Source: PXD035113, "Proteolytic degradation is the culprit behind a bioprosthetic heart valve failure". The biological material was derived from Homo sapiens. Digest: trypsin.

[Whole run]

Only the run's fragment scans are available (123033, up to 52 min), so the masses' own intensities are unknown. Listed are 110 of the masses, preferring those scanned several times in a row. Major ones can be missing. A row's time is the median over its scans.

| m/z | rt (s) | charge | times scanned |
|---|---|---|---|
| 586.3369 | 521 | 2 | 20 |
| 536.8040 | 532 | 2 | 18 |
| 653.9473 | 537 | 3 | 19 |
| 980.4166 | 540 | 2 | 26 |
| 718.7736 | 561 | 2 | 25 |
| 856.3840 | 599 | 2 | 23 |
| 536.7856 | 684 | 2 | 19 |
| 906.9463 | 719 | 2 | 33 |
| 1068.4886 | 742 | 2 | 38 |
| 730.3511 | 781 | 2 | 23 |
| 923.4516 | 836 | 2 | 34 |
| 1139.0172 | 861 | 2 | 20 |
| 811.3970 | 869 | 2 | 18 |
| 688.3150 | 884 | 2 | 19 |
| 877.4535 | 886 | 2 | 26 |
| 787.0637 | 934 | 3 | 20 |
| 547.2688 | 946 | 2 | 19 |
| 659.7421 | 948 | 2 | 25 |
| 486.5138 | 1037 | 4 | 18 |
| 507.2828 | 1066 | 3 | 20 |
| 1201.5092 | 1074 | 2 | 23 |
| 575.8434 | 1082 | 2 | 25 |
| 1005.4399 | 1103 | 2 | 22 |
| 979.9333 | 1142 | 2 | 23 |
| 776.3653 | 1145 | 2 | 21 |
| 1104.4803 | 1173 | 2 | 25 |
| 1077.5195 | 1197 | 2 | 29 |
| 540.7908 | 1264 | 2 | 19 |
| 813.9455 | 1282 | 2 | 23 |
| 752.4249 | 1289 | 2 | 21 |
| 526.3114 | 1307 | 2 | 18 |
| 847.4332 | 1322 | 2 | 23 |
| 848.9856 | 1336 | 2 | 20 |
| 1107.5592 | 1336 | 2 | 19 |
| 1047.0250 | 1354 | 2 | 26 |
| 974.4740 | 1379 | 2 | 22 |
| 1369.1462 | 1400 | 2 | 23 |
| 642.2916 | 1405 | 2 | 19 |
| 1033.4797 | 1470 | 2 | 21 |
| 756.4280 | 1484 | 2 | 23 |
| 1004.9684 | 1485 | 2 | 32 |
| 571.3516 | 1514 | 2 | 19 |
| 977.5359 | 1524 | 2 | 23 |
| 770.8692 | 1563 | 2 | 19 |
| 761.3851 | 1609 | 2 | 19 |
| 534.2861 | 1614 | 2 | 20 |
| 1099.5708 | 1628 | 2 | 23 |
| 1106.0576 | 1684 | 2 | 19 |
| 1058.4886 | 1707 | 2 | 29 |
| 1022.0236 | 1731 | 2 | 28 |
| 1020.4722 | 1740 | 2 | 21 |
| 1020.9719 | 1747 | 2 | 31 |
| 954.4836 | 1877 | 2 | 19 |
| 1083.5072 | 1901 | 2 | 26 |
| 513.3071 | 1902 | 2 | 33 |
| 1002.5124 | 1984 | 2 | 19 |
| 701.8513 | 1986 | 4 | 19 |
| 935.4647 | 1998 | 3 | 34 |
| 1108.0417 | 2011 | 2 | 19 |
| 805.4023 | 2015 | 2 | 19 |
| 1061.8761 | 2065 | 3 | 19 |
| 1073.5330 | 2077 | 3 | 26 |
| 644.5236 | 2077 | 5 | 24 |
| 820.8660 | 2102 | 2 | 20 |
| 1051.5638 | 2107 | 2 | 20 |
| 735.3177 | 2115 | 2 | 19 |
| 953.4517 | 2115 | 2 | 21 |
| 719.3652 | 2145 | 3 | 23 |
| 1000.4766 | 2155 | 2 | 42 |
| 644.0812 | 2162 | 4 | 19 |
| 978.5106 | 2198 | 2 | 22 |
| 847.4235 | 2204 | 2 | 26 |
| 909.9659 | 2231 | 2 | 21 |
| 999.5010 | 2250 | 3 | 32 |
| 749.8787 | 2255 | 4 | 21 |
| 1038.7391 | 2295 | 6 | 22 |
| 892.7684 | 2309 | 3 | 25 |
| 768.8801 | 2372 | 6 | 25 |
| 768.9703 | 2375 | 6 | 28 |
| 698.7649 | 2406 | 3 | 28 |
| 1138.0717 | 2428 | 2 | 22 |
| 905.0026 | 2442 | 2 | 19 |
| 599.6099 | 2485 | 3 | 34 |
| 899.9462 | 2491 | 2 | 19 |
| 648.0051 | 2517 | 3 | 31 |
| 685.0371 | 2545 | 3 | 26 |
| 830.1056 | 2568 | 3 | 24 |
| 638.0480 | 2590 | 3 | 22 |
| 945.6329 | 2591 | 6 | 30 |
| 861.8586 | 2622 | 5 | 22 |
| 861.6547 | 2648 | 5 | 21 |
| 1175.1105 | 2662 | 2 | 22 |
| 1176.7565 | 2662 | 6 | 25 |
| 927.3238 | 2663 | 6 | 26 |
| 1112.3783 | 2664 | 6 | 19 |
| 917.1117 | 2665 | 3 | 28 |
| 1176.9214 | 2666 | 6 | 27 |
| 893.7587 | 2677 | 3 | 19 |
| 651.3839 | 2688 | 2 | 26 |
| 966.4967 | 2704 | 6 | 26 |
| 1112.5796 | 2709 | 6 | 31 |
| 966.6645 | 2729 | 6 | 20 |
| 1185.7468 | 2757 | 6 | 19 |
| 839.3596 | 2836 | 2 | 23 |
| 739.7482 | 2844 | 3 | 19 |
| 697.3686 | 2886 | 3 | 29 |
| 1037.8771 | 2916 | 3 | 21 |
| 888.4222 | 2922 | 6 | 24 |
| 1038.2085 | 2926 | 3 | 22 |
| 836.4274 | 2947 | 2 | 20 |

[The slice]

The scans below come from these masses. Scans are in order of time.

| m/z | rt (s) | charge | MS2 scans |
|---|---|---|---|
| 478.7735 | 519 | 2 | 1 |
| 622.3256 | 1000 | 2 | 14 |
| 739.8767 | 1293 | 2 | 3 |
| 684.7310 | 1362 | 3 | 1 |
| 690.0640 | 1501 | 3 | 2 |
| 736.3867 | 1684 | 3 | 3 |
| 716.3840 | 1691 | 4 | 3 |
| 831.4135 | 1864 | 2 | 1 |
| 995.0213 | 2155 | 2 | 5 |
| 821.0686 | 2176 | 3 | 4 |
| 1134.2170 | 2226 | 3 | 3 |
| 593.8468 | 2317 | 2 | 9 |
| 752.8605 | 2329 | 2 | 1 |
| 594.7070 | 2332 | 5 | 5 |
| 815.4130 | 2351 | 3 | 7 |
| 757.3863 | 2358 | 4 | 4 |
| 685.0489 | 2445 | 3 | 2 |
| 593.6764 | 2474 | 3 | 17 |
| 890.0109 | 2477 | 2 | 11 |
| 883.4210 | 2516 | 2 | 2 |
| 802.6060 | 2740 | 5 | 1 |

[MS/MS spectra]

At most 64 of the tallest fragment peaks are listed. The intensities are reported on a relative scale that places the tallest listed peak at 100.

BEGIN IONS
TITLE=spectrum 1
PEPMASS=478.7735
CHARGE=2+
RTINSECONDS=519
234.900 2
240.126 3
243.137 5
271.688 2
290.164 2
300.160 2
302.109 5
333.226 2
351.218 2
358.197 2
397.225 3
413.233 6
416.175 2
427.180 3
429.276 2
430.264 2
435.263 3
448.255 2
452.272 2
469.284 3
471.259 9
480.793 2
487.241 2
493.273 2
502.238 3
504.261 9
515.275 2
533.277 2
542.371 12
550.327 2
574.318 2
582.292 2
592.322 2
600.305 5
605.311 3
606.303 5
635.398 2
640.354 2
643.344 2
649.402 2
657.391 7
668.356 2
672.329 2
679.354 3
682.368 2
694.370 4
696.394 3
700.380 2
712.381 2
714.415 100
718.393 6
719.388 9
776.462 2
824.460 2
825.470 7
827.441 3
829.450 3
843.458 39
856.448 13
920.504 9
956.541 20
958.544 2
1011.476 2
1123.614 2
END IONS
Proposed peptide: LEGDLKGPK
Reliability: uncertain, 50%
Other candidates: IEGDLKGPK [uncertain, 50%]
I/L variants: identical fragment masses.
What each peak is for the leading candidate: y4 = 429.276; y5 +L = 542.371; y5++ = 271.688; y6 +D = 657.391; y7 +G = 714.415; y8 +E = 843.458; b2 +LE = 243.137; b3 +G = 300.160; y6-NH3 = 640.354; y7-H2O = 696.394; y8-H2O++ = 413.233; precursor = 956.541

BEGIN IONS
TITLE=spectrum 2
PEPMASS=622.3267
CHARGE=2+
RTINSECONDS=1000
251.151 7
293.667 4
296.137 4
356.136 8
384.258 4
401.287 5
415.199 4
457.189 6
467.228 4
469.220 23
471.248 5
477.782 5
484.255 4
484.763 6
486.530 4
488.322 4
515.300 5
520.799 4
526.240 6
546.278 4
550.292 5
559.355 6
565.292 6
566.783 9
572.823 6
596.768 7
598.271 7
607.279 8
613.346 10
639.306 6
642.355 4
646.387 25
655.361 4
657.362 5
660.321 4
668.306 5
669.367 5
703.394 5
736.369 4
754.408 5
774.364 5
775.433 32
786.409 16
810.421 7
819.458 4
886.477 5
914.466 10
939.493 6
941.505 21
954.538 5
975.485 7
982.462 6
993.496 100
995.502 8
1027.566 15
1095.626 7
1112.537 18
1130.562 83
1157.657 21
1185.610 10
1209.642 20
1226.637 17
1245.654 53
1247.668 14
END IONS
Proposed peptide: IHW[Dioxidation]ESASLLR
Reliability: probable, 90%
Other candidates: nothing close
What each peak is: y3 +LLR = 401.287; y4 +S = 488.322; y5 +A = 559.355; y6 +S = 646.387; y7 +E = 775.433; y8 +W[Dioxidation] = 993.496; y9 +H = 1130.562; b2 +IH = 251.151; b3 +W[Dioxidation] = 469.220; b4 +E = 598.271; y3-NH3 = 384.258; y8-H2O = 975.485; y9-H2O = 1112.537; internal-HW[Dioxidation] = 356.136

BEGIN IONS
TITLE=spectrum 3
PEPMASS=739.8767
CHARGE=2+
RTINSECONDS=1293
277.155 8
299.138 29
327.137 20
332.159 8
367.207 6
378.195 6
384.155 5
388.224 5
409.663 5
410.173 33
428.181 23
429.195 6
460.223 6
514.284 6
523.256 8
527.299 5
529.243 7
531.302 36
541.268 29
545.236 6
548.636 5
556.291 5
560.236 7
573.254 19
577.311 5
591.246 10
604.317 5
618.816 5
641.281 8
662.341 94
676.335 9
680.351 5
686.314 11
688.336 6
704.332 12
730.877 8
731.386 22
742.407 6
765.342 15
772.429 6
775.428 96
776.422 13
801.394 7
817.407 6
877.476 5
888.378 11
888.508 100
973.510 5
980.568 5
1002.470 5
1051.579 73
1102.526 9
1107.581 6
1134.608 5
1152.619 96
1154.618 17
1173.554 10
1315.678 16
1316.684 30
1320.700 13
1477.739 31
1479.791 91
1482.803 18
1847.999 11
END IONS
Proposed peptide: YYTYLIMNK[Carbamidomethyl]GR
Reliability: favoured, 70%
Other candidates: nothing close
What each peak is: y4 = 531.302; y5 +M = 662.341; y6 +I = 775.428; y7 +L = 888.508; y8 +Y = 1051.579; y9 +T = 1152.619; y10 +Y = 1315.678; b2 +YY = 327.137; b3 +T = 428.181; b4 +Y = 591.246; b5 +L = 704.332; b6 +I = 817.407; y9-H2O = 1134.608; b3-H2O = 410.173; b5-H2O = 686.314; a2 = 299.138; a5 = 676.335; precursor-H2O++ = 730.877; internal-YL = 277.155; internal-YTYL = 541.268

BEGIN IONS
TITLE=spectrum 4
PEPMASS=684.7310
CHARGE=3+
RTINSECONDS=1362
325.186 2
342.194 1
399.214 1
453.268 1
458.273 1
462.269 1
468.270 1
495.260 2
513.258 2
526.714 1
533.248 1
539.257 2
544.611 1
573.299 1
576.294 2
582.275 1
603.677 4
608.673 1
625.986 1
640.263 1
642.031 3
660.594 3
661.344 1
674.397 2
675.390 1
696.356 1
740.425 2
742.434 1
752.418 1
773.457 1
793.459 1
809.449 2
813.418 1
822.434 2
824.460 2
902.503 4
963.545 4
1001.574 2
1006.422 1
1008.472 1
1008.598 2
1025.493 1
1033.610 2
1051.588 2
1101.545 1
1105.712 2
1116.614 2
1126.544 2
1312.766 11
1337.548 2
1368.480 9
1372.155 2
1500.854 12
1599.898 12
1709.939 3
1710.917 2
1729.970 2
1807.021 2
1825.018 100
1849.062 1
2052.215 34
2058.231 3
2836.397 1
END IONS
Proposed peptide: KVPQVSTPTLVEVSRNLGK
Reliability: secure, 99%
Other candidates: nothing close
What each peak is: y6 = 674.397; y7 +V = 773.457; y8 +E = 902.503; y9 +V = 1001.574; y12 +PTL = 1312.766; y14 +ST = 1500.854; y15 +V = 1599.898; y17 +PQ = 1825.018; y18+++ +V = 642.031; b7 = 740.425; b17 = 1849.062; y16-H2O = 1709.939; y16-NH3 = 1710.917; y17-H2O = 1807.021; b10-H2O = 1033.610; internal-VPQ = 325.186

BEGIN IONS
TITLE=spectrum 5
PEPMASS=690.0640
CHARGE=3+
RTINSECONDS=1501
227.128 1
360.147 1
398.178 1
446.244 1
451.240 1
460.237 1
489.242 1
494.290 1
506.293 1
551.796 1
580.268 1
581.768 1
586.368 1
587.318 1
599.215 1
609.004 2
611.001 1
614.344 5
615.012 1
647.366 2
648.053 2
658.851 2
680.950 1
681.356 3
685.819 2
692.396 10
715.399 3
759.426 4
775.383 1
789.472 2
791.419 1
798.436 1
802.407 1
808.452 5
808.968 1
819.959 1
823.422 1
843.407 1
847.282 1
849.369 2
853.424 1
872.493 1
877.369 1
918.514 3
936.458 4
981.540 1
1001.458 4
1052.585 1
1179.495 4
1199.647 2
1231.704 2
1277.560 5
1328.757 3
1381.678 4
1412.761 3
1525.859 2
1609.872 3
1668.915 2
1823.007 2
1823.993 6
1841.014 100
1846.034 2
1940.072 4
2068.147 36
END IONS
Proposed peptide: unassigned

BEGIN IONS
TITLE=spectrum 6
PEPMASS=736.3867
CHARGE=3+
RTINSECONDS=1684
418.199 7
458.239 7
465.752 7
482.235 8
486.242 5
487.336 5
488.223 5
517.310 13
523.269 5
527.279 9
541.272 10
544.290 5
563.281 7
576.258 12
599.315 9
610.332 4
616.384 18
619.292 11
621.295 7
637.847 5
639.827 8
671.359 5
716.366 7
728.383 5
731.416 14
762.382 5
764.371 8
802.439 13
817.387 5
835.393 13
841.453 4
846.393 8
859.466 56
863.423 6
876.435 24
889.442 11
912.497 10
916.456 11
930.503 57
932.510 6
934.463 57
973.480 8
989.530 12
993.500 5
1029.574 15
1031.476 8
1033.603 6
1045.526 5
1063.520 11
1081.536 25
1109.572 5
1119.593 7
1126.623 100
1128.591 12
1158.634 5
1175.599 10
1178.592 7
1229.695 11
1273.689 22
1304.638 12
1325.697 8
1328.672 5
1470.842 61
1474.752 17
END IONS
Proposed peptide: AFTKN[Deamidated]GSGAVFPVAGADVQTLR
Reliability: probable, 90%
Other candidates: nothing close
What each peak is: y4 = 517.310; y5 +V = 616.384; y6 +D = 731.416; y7 +A = 802.439; y8 +G = 859.466; y9 +A = 930.503; y9++ = 465.752; y10 +V = 1029.574; y11 +P = 1126.623; y12 +F = 1273.689; b5 = 563.281; b8 +GSG = 764.371; b9 +A = 835.393; b9++ = 418.199; b10 +V = 934.463; b11 +F = 1081.536; b11++ = 541.272; b12 +P = 1178.592; y8-H2O = 841.453; y9-H2O = 912.497; b9-H2O = 817.387; b10-H2O = 916.456; b11-H2O = 1063.520

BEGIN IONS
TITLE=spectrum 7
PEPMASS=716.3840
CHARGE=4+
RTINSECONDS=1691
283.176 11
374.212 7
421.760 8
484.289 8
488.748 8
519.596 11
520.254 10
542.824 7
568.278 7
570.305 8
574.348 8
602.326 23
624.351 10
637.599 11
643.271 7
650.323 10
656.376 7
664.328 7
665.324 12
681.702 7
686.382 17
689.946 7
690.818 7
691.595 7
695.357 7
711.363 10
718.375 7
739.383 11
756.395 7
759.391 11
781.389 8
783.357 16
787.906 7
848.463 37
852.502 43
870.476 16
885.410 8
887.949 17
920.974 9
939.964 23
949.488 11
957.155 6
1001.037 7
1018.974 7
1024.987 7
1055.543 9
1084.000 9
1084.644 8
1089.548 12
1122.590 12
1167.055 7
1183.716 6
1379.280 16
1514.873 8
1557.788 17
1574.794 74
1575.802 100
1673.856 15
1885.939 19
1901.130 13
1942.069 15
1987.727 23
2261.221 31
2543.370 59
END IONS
Proposed peptide: unassigned

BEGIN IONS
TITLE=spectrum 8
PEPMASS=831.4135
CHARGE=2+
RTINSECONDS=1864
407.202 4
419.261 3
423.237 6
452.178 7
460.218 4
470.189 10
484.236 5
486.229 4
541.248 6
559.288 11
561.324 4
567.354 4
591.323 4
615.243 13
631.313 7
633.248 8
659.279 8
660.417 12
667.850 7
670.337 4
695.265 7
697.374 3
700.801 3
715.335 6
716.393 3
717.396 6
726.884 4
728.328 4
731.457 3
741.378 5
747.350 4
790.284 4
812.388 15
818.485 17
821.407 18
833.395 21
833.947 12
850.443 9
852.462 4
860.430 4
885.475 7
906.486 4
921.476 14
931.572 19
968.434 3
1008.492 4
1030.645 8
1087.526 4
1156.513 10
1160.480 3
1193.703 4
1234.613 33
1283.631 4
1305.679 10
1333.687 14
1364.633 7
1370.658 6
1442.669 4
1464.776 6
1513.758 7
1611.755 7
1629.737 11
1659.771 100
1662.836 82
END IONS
Proposed peptide: YKPFSQVPTGEVFY
Reliability: favoured, 75%
Other candidates: nothing close
What each peak is: y6 = 715.335; y7 +P = 812.388; y12 = 1370.658; b7 = 850.443; b11 = 1234.613; b12 +V = 1333.687; y13-NH3++ = 741.378

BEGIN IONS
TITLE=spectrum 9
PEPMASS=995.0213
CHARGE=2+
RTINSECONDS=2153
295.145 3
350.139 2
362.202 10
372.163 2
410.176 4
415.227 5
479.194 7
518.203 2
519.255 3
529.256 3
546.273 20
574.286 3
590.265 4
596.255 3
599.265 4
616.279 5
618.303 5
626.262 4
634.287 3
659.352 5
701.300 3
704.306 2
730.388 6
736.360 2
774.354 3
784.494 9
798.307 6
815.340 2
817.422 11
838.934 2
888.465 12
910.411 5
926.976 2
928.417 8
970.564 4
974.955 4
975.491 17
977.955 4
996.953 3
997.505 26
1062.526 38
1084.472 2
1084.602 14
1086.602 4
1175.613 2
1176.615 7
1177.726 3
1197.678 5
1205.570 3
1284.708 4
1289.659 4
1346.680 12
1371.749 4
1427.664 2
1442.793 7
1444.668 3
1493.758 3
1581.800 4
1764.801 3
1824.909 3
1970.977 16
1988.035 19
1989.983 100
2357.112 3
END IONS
Proposed peptide: FVNWASSINDAPVLISQK
Reliability: probable, 90%
Other candidates: nothing close
What each peak is: y3 +SQK = 362.202; y7 = 784.494; y9 +DA = 970.564; y10 +N = 1084.602; y11 +I = 1197.678; y12 +S = 1284.708; y13 +S = 1371.749; y14 +A = 1442.793; b5 = 618.303; b11 = 1205.570; b4-H2O = 529.256; b7-H2O = 774.354; b17-H2O = 1824.909

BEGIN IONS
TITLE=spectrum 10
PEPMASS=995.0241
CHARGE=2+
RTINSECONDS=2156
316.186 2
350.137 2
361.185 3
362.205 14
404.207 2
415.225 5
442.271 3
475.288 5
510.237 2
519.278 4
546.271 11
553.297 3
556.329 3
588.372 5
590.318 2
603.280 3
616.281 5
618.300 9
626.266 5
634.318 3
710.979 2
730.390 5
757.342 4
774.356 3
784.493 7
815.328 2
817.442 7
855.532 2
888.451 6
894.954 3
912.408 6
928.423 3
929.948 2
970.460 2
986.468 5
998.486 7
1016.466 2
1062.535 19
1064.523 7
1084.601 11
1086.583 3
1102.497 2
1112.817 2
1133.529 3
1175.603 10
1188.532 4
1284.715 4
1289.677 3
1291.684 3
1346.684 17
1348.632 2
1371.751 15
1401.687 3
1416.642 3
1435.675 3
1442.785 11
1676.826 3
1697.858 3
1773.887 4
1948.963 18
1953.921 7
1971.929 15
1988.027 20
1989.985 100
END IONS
Same precursor as scan 9 and at about the same time. Shared peaks include that scan's b5, y3, y7, y10, y12, y13 and y14.
Proposed peptide: FVNWASSINDAPVLISQK
Reliability: secure, 99%
Other candidates: nothing close
What each peak is: y3 +SQK = 362.205; y4 +I = 475.288; y5 +L = 588.372; y7 +PV = 784.493; y8 +A = 855.532; y10 +ND = 1084.601; y12 +SI = 1284.715; y13 +S = 1371.751; y14 +A = 1442.785; b3 +FVN = 361.185; b5 +WA = 618.300; b13 = 1401.687; b7-H2O = 774.356; b11-NH3 = 1188.532; b16-NH3 = 1697.858

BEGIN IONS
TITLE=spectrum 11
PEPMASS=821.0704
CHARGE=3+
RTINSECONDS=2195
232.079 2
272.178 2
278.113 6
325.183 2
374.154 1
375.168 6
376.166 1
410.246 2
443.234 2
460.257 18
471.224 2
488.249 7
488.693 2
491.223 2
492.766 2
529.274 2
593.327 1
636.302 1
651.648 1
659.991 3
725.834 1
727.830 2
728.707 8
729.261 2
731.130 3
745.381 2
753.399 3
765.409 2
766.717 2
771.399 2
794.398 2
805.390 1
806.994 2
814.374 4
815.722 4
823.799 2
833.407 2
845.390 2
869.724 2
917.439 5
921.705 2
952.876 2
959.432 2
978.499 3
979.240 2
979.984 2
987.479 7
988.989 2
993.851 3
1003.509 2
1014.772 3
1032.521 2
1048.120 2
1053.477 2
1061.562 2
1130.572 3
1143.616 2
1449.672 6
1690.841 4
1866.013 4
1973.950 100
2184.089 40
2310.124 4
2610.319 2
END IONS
Proposed peptide: YNPIPSVQLM[Oxidation]GN[Deamidated]GFHFLAGEPR
Reliability: probable, 85%
Other candidates: nothing close
What each peak is: y5 = 529.274; y10 = 1130.572; y18 = 1973.950; y18++ = 987.479; y20 +PI = 2184.089; y21+++ +N = 766.717; b2 +YN = 278.113; b3 +P = 375.168; b4 +I = 488.249; b7 +PSV = 771.399; b4-NH3 = 471.224; b7-H2O = 753.399; a4 = 460.257

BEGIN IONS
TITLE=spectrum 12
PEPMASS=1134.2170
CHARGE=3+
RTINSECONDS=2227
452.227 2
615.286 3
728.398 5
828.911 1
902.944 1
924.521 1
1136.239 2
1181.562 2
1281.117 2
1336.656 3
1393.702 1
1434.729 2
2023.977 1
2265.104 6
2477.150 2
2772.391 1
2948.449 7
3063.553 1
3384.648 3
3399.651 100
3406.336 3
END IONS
Proposed peptide: IEGSDKVPVDPATYGQFYGGDSYIILYNYR
Reliability: outside chance, 30%
Other candidates: nothing close
What each peak is: y3 +NYR = 452.227; y4 +Y = 615.286; y23++ = 1336.656; b17++ = 902.944; b26++ = 1393.702

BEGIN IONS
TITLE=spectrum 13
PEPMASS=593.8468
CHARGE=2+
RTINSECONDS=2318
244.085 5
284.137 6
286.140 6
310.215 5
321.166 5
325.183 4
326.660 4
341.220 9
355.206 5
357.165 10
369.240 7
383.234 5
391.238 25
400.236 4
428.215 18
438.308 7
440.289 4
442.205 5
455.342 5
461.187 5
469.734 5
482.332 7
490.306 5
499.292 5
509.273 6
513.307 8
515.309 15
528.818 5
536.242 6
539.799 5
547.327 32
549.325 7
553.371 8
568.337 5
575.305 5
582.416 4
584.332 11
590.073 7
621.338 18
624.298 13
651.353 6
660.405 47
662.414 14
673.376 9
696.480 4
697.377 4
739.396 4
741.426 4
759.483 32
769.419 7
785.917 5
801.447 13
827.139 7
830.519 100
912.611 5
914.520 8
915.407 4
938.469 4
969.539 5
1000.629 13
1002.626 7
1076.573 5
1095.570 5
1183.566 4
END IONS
Proposed peptide: ADGLAVIGVLMK
Reliability: secure, 99%
Other candidates: nothing close
What each peak is: y3 +LMK = 391.238; y4 +V = 490.306; y5 +G = 547.327; y6 +I = 660.405; y7 +V = 759.483; y8 +A = 830.519; y10 +GL = 1000.629; b5 = 428.215; y11-H2O++ = 549.325; b6-H2O = 509.273; internal-DGL = 286.140; internal-GLAV = 341.220

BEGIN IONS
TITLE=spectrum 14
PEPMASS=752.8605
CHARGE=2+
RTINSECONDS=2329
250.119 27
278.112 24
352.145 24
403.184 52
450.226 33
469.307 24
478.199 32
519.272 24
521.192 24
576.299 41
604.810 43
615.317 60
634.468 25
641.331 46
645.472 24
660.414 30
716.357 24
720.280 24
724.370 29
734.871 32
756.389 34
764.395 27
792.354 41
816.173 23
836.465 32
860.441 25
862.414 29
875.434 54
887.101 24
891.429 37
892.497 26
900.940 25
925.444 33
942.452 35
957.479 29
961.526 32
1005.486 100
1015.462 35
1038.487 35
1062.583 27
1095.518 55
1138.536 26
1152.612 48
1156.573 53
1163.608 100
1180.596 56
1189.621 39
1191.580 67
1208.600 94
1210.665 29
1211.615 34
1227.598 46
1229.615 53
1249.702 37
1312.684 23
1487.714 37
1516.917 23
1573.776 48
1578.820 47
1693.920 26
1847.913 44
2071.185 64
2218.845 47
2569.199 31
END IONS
Proposed peptide: NYAEAKDVFLGMF
Reliability: secure, 99%
Other candidates: nothing close
What each peak is: y10 = 1156.573; y11 +A = 1227.598; b2 +NY = 278.112; b4 +AE = 478.199; b7 +AKD = 792.354; b8 +V = 891.429; b9 +F = 1038.487; b10++ +L = 576.299; b11 +G = 1208.600; b11++ = 604.810; b11-NH3 = 1191.580; a2 = 250.119; a11 = 1180.596

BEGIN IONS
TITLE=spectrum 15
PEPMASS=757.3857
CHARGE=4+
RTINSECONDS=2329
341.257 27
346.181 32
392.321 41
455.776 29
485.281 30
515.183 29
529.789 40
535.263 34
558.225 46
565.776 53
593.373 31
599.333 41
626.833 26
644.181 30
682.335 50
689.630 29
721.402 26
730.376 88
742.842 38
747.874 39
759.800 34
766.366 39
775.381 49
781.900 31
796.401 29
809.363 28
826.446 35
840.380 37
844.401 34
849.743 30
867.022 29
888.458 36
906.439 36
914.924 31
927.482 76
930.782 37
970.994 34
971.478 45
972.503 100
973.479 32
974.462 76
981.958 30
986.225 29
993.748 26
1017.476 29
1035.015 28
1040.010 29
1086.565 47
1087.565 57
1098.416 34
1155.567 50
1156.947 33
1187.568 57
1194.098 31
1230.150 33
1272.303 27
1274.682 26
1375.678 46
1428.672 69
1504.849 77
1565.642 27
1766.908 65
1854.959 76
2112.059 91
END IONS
Proposed peptide: KH[Carbamidomethyl]YLMWGLSSDFWGEKPNLSYIIGK
Reliability: outside chance, 20%
Other candidates: K[Carbamidomethyl]HYLMWGLSSDFWGEKPNLSYIIGK [outside chance, 15%]
The doubt is over which residue is modified.
What each peak is for the leading candidate: y5 = 593.373; y14++ = 826.446; y15 +D = 1766.908; y16++ +S = 927.482; y17++ +S = 970.994; b4 = 599.333; b5 +M = 730.376; b7 +WG = 973.479; b8 +L = 1086.565; b8 isotope = 1087.565

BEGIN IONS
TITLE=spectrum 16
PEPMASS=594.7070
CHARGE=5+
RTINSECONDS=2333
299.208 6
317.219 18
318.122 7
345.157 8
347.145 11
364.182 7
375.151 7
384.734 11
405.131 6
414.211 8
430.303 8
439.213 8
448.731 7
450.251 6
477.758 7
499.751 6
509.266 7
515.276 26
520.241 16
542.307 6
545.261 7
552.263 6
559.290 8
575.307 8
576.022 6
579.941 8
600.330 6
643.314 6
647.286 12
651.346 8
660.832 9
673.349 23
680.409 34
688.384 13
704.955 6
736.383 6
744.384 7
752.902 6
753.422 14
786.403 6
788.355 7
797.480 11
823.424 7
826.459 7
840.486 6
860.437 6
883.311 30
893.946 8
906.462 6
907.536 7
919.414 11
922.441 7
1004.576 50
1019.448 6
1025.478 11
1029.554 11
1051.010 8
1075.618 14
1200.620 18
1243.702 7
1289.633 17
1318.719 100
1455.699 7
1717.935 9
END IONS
Proposed peptide: KHYLMWGLSSDFWGEKPNLSYIIGK
Reliability: secure, 99%
Other candidates: nothing close
What each peak is: y3 +IGK = 317.219; y4 +I = 430.303; y6 +SY = 680.409; y8 +NL = 907.536; y9 +P = 1004.576; y12 +GEK = 1318.719; y13++ +W = 752.902; y14++ +F = 826.459; b4 = 542.307; b5 +M = 673.349; b8 +WGL = 1029.554; b8++ = 515.276; b15++ = 919.414; y3-H2O = 299.208; y11-H2O = 1243.702; y12-NH3++ = 651.346; y13-NH3++ = 744.384; internal-MWG = 375.151; internal-HYL = 414.211

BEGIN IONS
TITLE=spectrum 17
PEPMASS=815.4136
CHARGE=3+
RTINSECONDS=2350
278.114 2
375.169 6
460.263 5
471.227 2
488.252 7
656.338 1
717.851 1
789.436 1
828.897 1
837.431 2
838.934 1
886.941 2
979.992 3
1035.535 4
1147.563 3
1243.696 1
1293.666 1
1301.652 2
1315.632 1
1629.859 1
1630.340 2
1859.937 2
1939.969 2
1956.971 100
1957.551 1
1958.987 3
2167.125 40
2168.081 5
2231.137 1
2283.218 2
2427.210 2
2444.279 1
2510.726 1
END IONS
Relative to scan 11, the neutral mass is about 16.97 Da lighter. The peaks in common include that scan's b2, b3 and b4. Moved by the same mass: that scan's y18 to 1956.971, y20 to 2167.125.
Proposed peptide: YNPIPSVQLMGNGFHFLAGEPR
Reliability: probable, 90%
Other candidates: nothing close
What each peak is: y7 = 789.436; y12 = 1301.652; y15++ +QLM = 837.431; y16++ +V = 886.941; y17 +S = 1859.937; y18 +P = 1956.971; y19++ +I = 1035.535; y20 +P = 2167.125; b2 +YN = 278.114; b3 +P = 375.169; b4 +I = 488.252; y15-NH3++ = 828.897; y18-NH3 = 1939.969; b4-NH3 = 471.227

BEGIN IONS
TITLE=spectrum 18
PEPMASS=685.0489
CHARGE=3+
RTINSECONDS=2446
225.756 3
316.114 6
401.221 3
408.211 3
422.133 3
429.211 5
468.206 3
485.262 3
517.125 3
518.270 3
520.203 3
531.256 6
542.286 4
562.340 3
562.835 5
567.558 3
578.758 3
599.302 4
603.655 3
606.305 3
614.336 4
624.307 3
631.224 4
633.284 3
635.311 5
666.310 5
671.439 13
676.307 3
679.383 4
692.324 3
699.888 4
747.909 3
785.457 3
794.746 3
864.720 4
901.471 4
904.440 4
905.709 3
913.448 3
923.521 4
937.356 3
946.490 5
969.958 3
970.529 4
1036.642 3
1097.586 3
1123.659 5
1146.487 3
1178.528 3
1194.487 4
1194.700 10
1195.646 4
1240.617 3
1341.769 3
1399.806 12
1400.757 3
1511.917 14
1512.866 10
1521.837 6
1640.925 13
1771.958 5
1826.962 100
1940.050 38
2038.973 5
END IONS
Proposed peptide: ILGEELGFASLHDLQLLGK
Reliability: secure, 99%
Other candidates: nothing close
What each peak is: y6 = 671.439; y8 +HD = 923.521; y10 +SL = 1123.659; y11 +A = 1194.700; y12 +F = 1341.769; y13++ +G = 699.888; y15 +EL = 1640.925; y17 +GE = 1826.962; y18 +L = 1940.050; y18++ = 970.529; b5 = 542.286; y14-NH3++ = 747.909; precursor-NH3+++ = 679.383; internal-GEE = 316.114

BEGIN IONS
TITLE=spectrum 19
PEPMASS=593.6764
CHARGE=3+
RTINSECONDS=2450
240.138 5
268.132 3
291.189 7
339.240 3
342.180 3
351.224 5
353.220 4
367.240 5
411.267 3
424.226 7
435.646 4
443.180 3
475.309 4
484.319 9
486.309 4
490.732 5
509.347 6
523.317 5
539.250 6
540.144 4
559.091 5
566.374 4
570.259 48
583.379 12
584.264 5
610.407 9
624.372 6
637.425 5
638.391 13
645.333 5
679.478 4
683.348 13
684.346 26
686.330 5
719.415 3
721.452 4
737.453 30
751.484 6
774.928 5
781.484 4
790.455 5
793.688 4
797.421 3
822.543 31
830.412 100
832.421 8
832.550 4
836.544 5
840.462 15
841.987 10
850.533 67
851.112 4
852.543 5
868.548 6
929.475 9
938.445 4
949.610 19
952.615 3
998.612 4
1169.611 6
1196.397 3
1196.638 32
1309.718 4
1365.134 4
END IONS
Proposed peptide: VLEKLPGLVFLYMEK
Reliability: secure, 99%
Other candidates: nothing close
What each peak is: y4 = 570.259; y5 +L = 683.348; y5++ = 342.180; y6 +F = 830.412; y7 +V = 929.475; y10 +PGL = 1196.638; y11 +L = 1309.718; y12++ +K = 719.415; y14++ +LE = 840.462; b5 = 583.379; b7 +PG = 737.453; b8 +L = 850.533; b9 +V = 949.610; b9++ = 475.309; y13-H2O++ = 774.928; a8 = 822.543; internal-KLP = 339.240; internal-FLY = 424.226

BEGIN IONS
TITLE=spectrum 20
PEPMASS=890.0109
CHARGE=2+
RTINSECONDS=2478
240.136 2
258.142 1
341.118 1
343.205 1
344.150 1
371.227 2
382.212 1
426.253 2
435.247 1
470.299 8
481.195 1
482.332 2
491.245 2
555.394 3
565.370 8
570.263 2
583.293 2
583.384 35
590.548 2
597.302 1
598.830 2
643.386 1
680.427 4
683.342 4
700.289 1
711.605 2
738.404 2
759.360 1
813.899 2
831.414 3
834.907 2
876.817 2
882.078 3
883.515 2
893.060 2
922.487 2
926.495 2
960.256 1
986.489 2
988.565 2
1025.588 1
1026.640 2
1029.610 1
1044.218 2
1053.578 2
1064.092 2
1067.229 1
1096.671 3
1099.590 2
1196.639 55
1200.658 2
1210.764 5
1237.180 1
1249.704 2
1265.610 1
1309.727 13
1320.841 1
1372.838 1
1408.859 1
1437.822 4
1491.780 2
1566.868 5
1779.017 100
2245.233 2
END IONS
Same neutral mass as scan 19, in a different charge state and at about the same time. Recurring here: that scan's b5, y4, y5, y10 and y11.
Proposed peptide: VLEKLPGLVFLYMEK
Reliability: secure, 99%
Other candidates: nothing close
What each peak is: y4 = 570.263; y5 +L = 683.342; y9 = 1099.590; y10 +P = 1196.639; y10++ = 598.830; y11 +L = 1309.727; y12 +K = 1437.822; y13 +E = 1566.868; b4 = 470.299; b5 +L = 583.384; b6 +P = 680.427; b10 = 1096.671; b12 +LY = 1372.838; y2-H2O = 258.142; b5-H2O = 565.370; precursor = 1779.017

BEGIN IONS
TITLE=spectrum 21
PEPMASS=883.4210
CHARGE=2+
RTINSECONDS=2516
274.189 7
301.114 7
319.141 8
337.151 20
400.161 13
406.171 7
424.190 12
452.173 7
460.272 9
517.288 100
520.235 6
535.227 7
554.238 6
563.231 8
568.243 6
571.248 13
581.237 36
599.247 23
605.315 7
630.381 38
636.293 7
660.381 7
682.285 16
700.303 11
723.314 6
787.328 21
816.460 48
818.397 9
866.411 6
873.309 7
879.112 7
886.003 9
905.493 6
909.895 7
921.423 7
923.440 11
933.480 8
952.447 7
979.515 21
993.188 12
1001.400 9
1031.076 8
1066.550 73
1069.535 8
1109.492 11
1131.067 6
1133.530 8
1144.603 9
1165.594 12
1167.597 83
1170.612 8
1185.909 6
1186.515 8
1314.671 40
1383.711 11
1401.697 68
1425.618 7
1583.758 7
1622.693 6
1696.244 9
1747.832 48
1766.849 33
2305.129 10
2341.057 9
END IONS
Proposed peptide: GSGYSFTSYWIGWVR
Reliability: secure, 99%
Other candidates: nothing close
What each peak is: y2 +VR = 274.189; y3 +W = 460.272; y4 +G = 517.288; y5 +I = 630.381; y6 +W = 816.460; y7 +Y = 979.515; y8 +S = 1066.550; y9 +T = 1167.597; y10 +F = 1314.671; y11 +S = 1401.697; b5 = 452.173; b6 +F = 599.247; b7 +T = 700.303; b8 +S = 787.328; y11-H2O = 1383.711; b6-H2O = 581.237; b7-H2O = 682.285

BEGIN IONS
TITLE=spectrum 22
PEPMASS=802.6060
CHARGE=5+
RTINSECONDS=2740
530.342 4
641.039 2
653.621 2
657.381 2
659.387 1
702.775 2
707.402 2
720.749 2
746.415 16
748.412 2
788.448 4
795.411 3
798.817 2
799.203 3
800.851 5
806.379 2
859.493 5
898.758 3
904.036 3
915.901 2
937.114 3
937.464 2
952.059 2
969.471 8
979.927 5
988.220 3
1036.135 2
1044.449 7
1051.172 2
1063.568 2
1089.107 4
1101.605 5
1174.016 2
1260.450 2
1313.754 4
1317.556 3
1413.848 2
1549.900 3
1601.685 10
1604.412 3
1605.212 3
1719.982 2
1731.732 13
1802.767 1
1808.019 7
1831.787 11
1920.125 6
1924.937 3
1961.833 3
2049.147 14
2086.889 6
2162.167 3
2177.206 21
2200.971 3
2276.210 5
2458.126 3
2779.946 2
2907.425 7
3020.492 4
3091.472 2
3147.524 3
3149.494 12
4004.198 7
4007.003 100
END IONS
Proposed peptide: RPEVCERSCEELGNMVQELSGLHVLVNQLSENLKR
Reliability: probable, 90%
Other candidates: nothing close
What each peak is: y4 = 530.342; y5 +E = 659.387; y6 +S = 746.415; y7 +L = 859.493; y9 +NQ = 1101.605; y11 +LV = 1313.754; y11++ = 657.381; y13 +HV = 1549.900; y15 +GL = 1719.982; y17 +LS = 1920.125; y18 +E = 2049.147; y19 +Q = 2177.206; y19++ = 1089.107; b21++ = 1174.016; b25+++ = 937.114; precursor-NH3^5 = 799.203

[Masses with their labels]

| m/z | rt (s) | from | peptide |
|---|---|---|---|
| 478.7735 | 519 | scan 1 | LEGDLKGPK (I or L uncertain) |
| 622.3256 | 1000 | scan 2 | IHW[Dioxidation]ESASLLR |
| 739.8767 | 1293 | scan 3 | YYTYLIMNK[Carbamidomethyl]GR (uncertain) |
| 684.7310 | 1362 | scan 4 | KVPQVSTPTLVEVSRNLGK |
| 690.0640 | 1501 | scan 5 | unlabelled |
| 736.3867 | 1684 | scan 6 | AFTKN[Deamidated]GSGAVFPVAGADVQTLR |
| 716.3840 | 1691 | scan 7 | unlabelled |
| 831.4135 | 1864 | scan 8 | YKPFSQVPTGEVFY (uncertain) |
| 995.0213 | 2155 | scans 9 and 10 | FVNWASSINDAPVLISQK |
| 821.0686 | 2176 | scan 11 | YNPIPSVQLM[Oxidation]GN[Deamidated]GFHFLAGEPR |
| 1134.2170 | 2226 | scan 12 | IEGSDKVPVDPATYGQFYGGDSYIILYNYR (only a guess) |
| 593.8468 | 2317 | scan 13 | ADGLAVIGVLMK |
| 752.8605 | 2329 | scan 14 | NYAEAKDVFLGMF |
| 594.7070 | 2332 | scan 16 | KHYLMWGLSSDFWGEKPNLSYIIGK |
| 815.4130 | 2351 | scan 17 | YNPIPSVQLMGNGFHFLAGEPR |
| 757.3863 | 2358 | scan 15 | KH[Carbamidomethyl]YLMWGLSSDFWGEKPNLSYIIGK (only a guess) |
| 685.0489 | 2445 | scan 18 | ILGEELGFASLHDLQLLGK |
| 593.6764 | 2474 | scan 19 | VLEKLPGLVFLYMEK |
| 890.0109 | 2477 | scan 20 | VLEKLPGLVFLYMEK |
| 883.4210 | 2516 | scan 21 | GSGYSFTSYWIGWVR |
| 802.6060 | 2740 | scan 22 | RPEVCERSCEELGNMVQELSGLHVLVNQLSENLKR |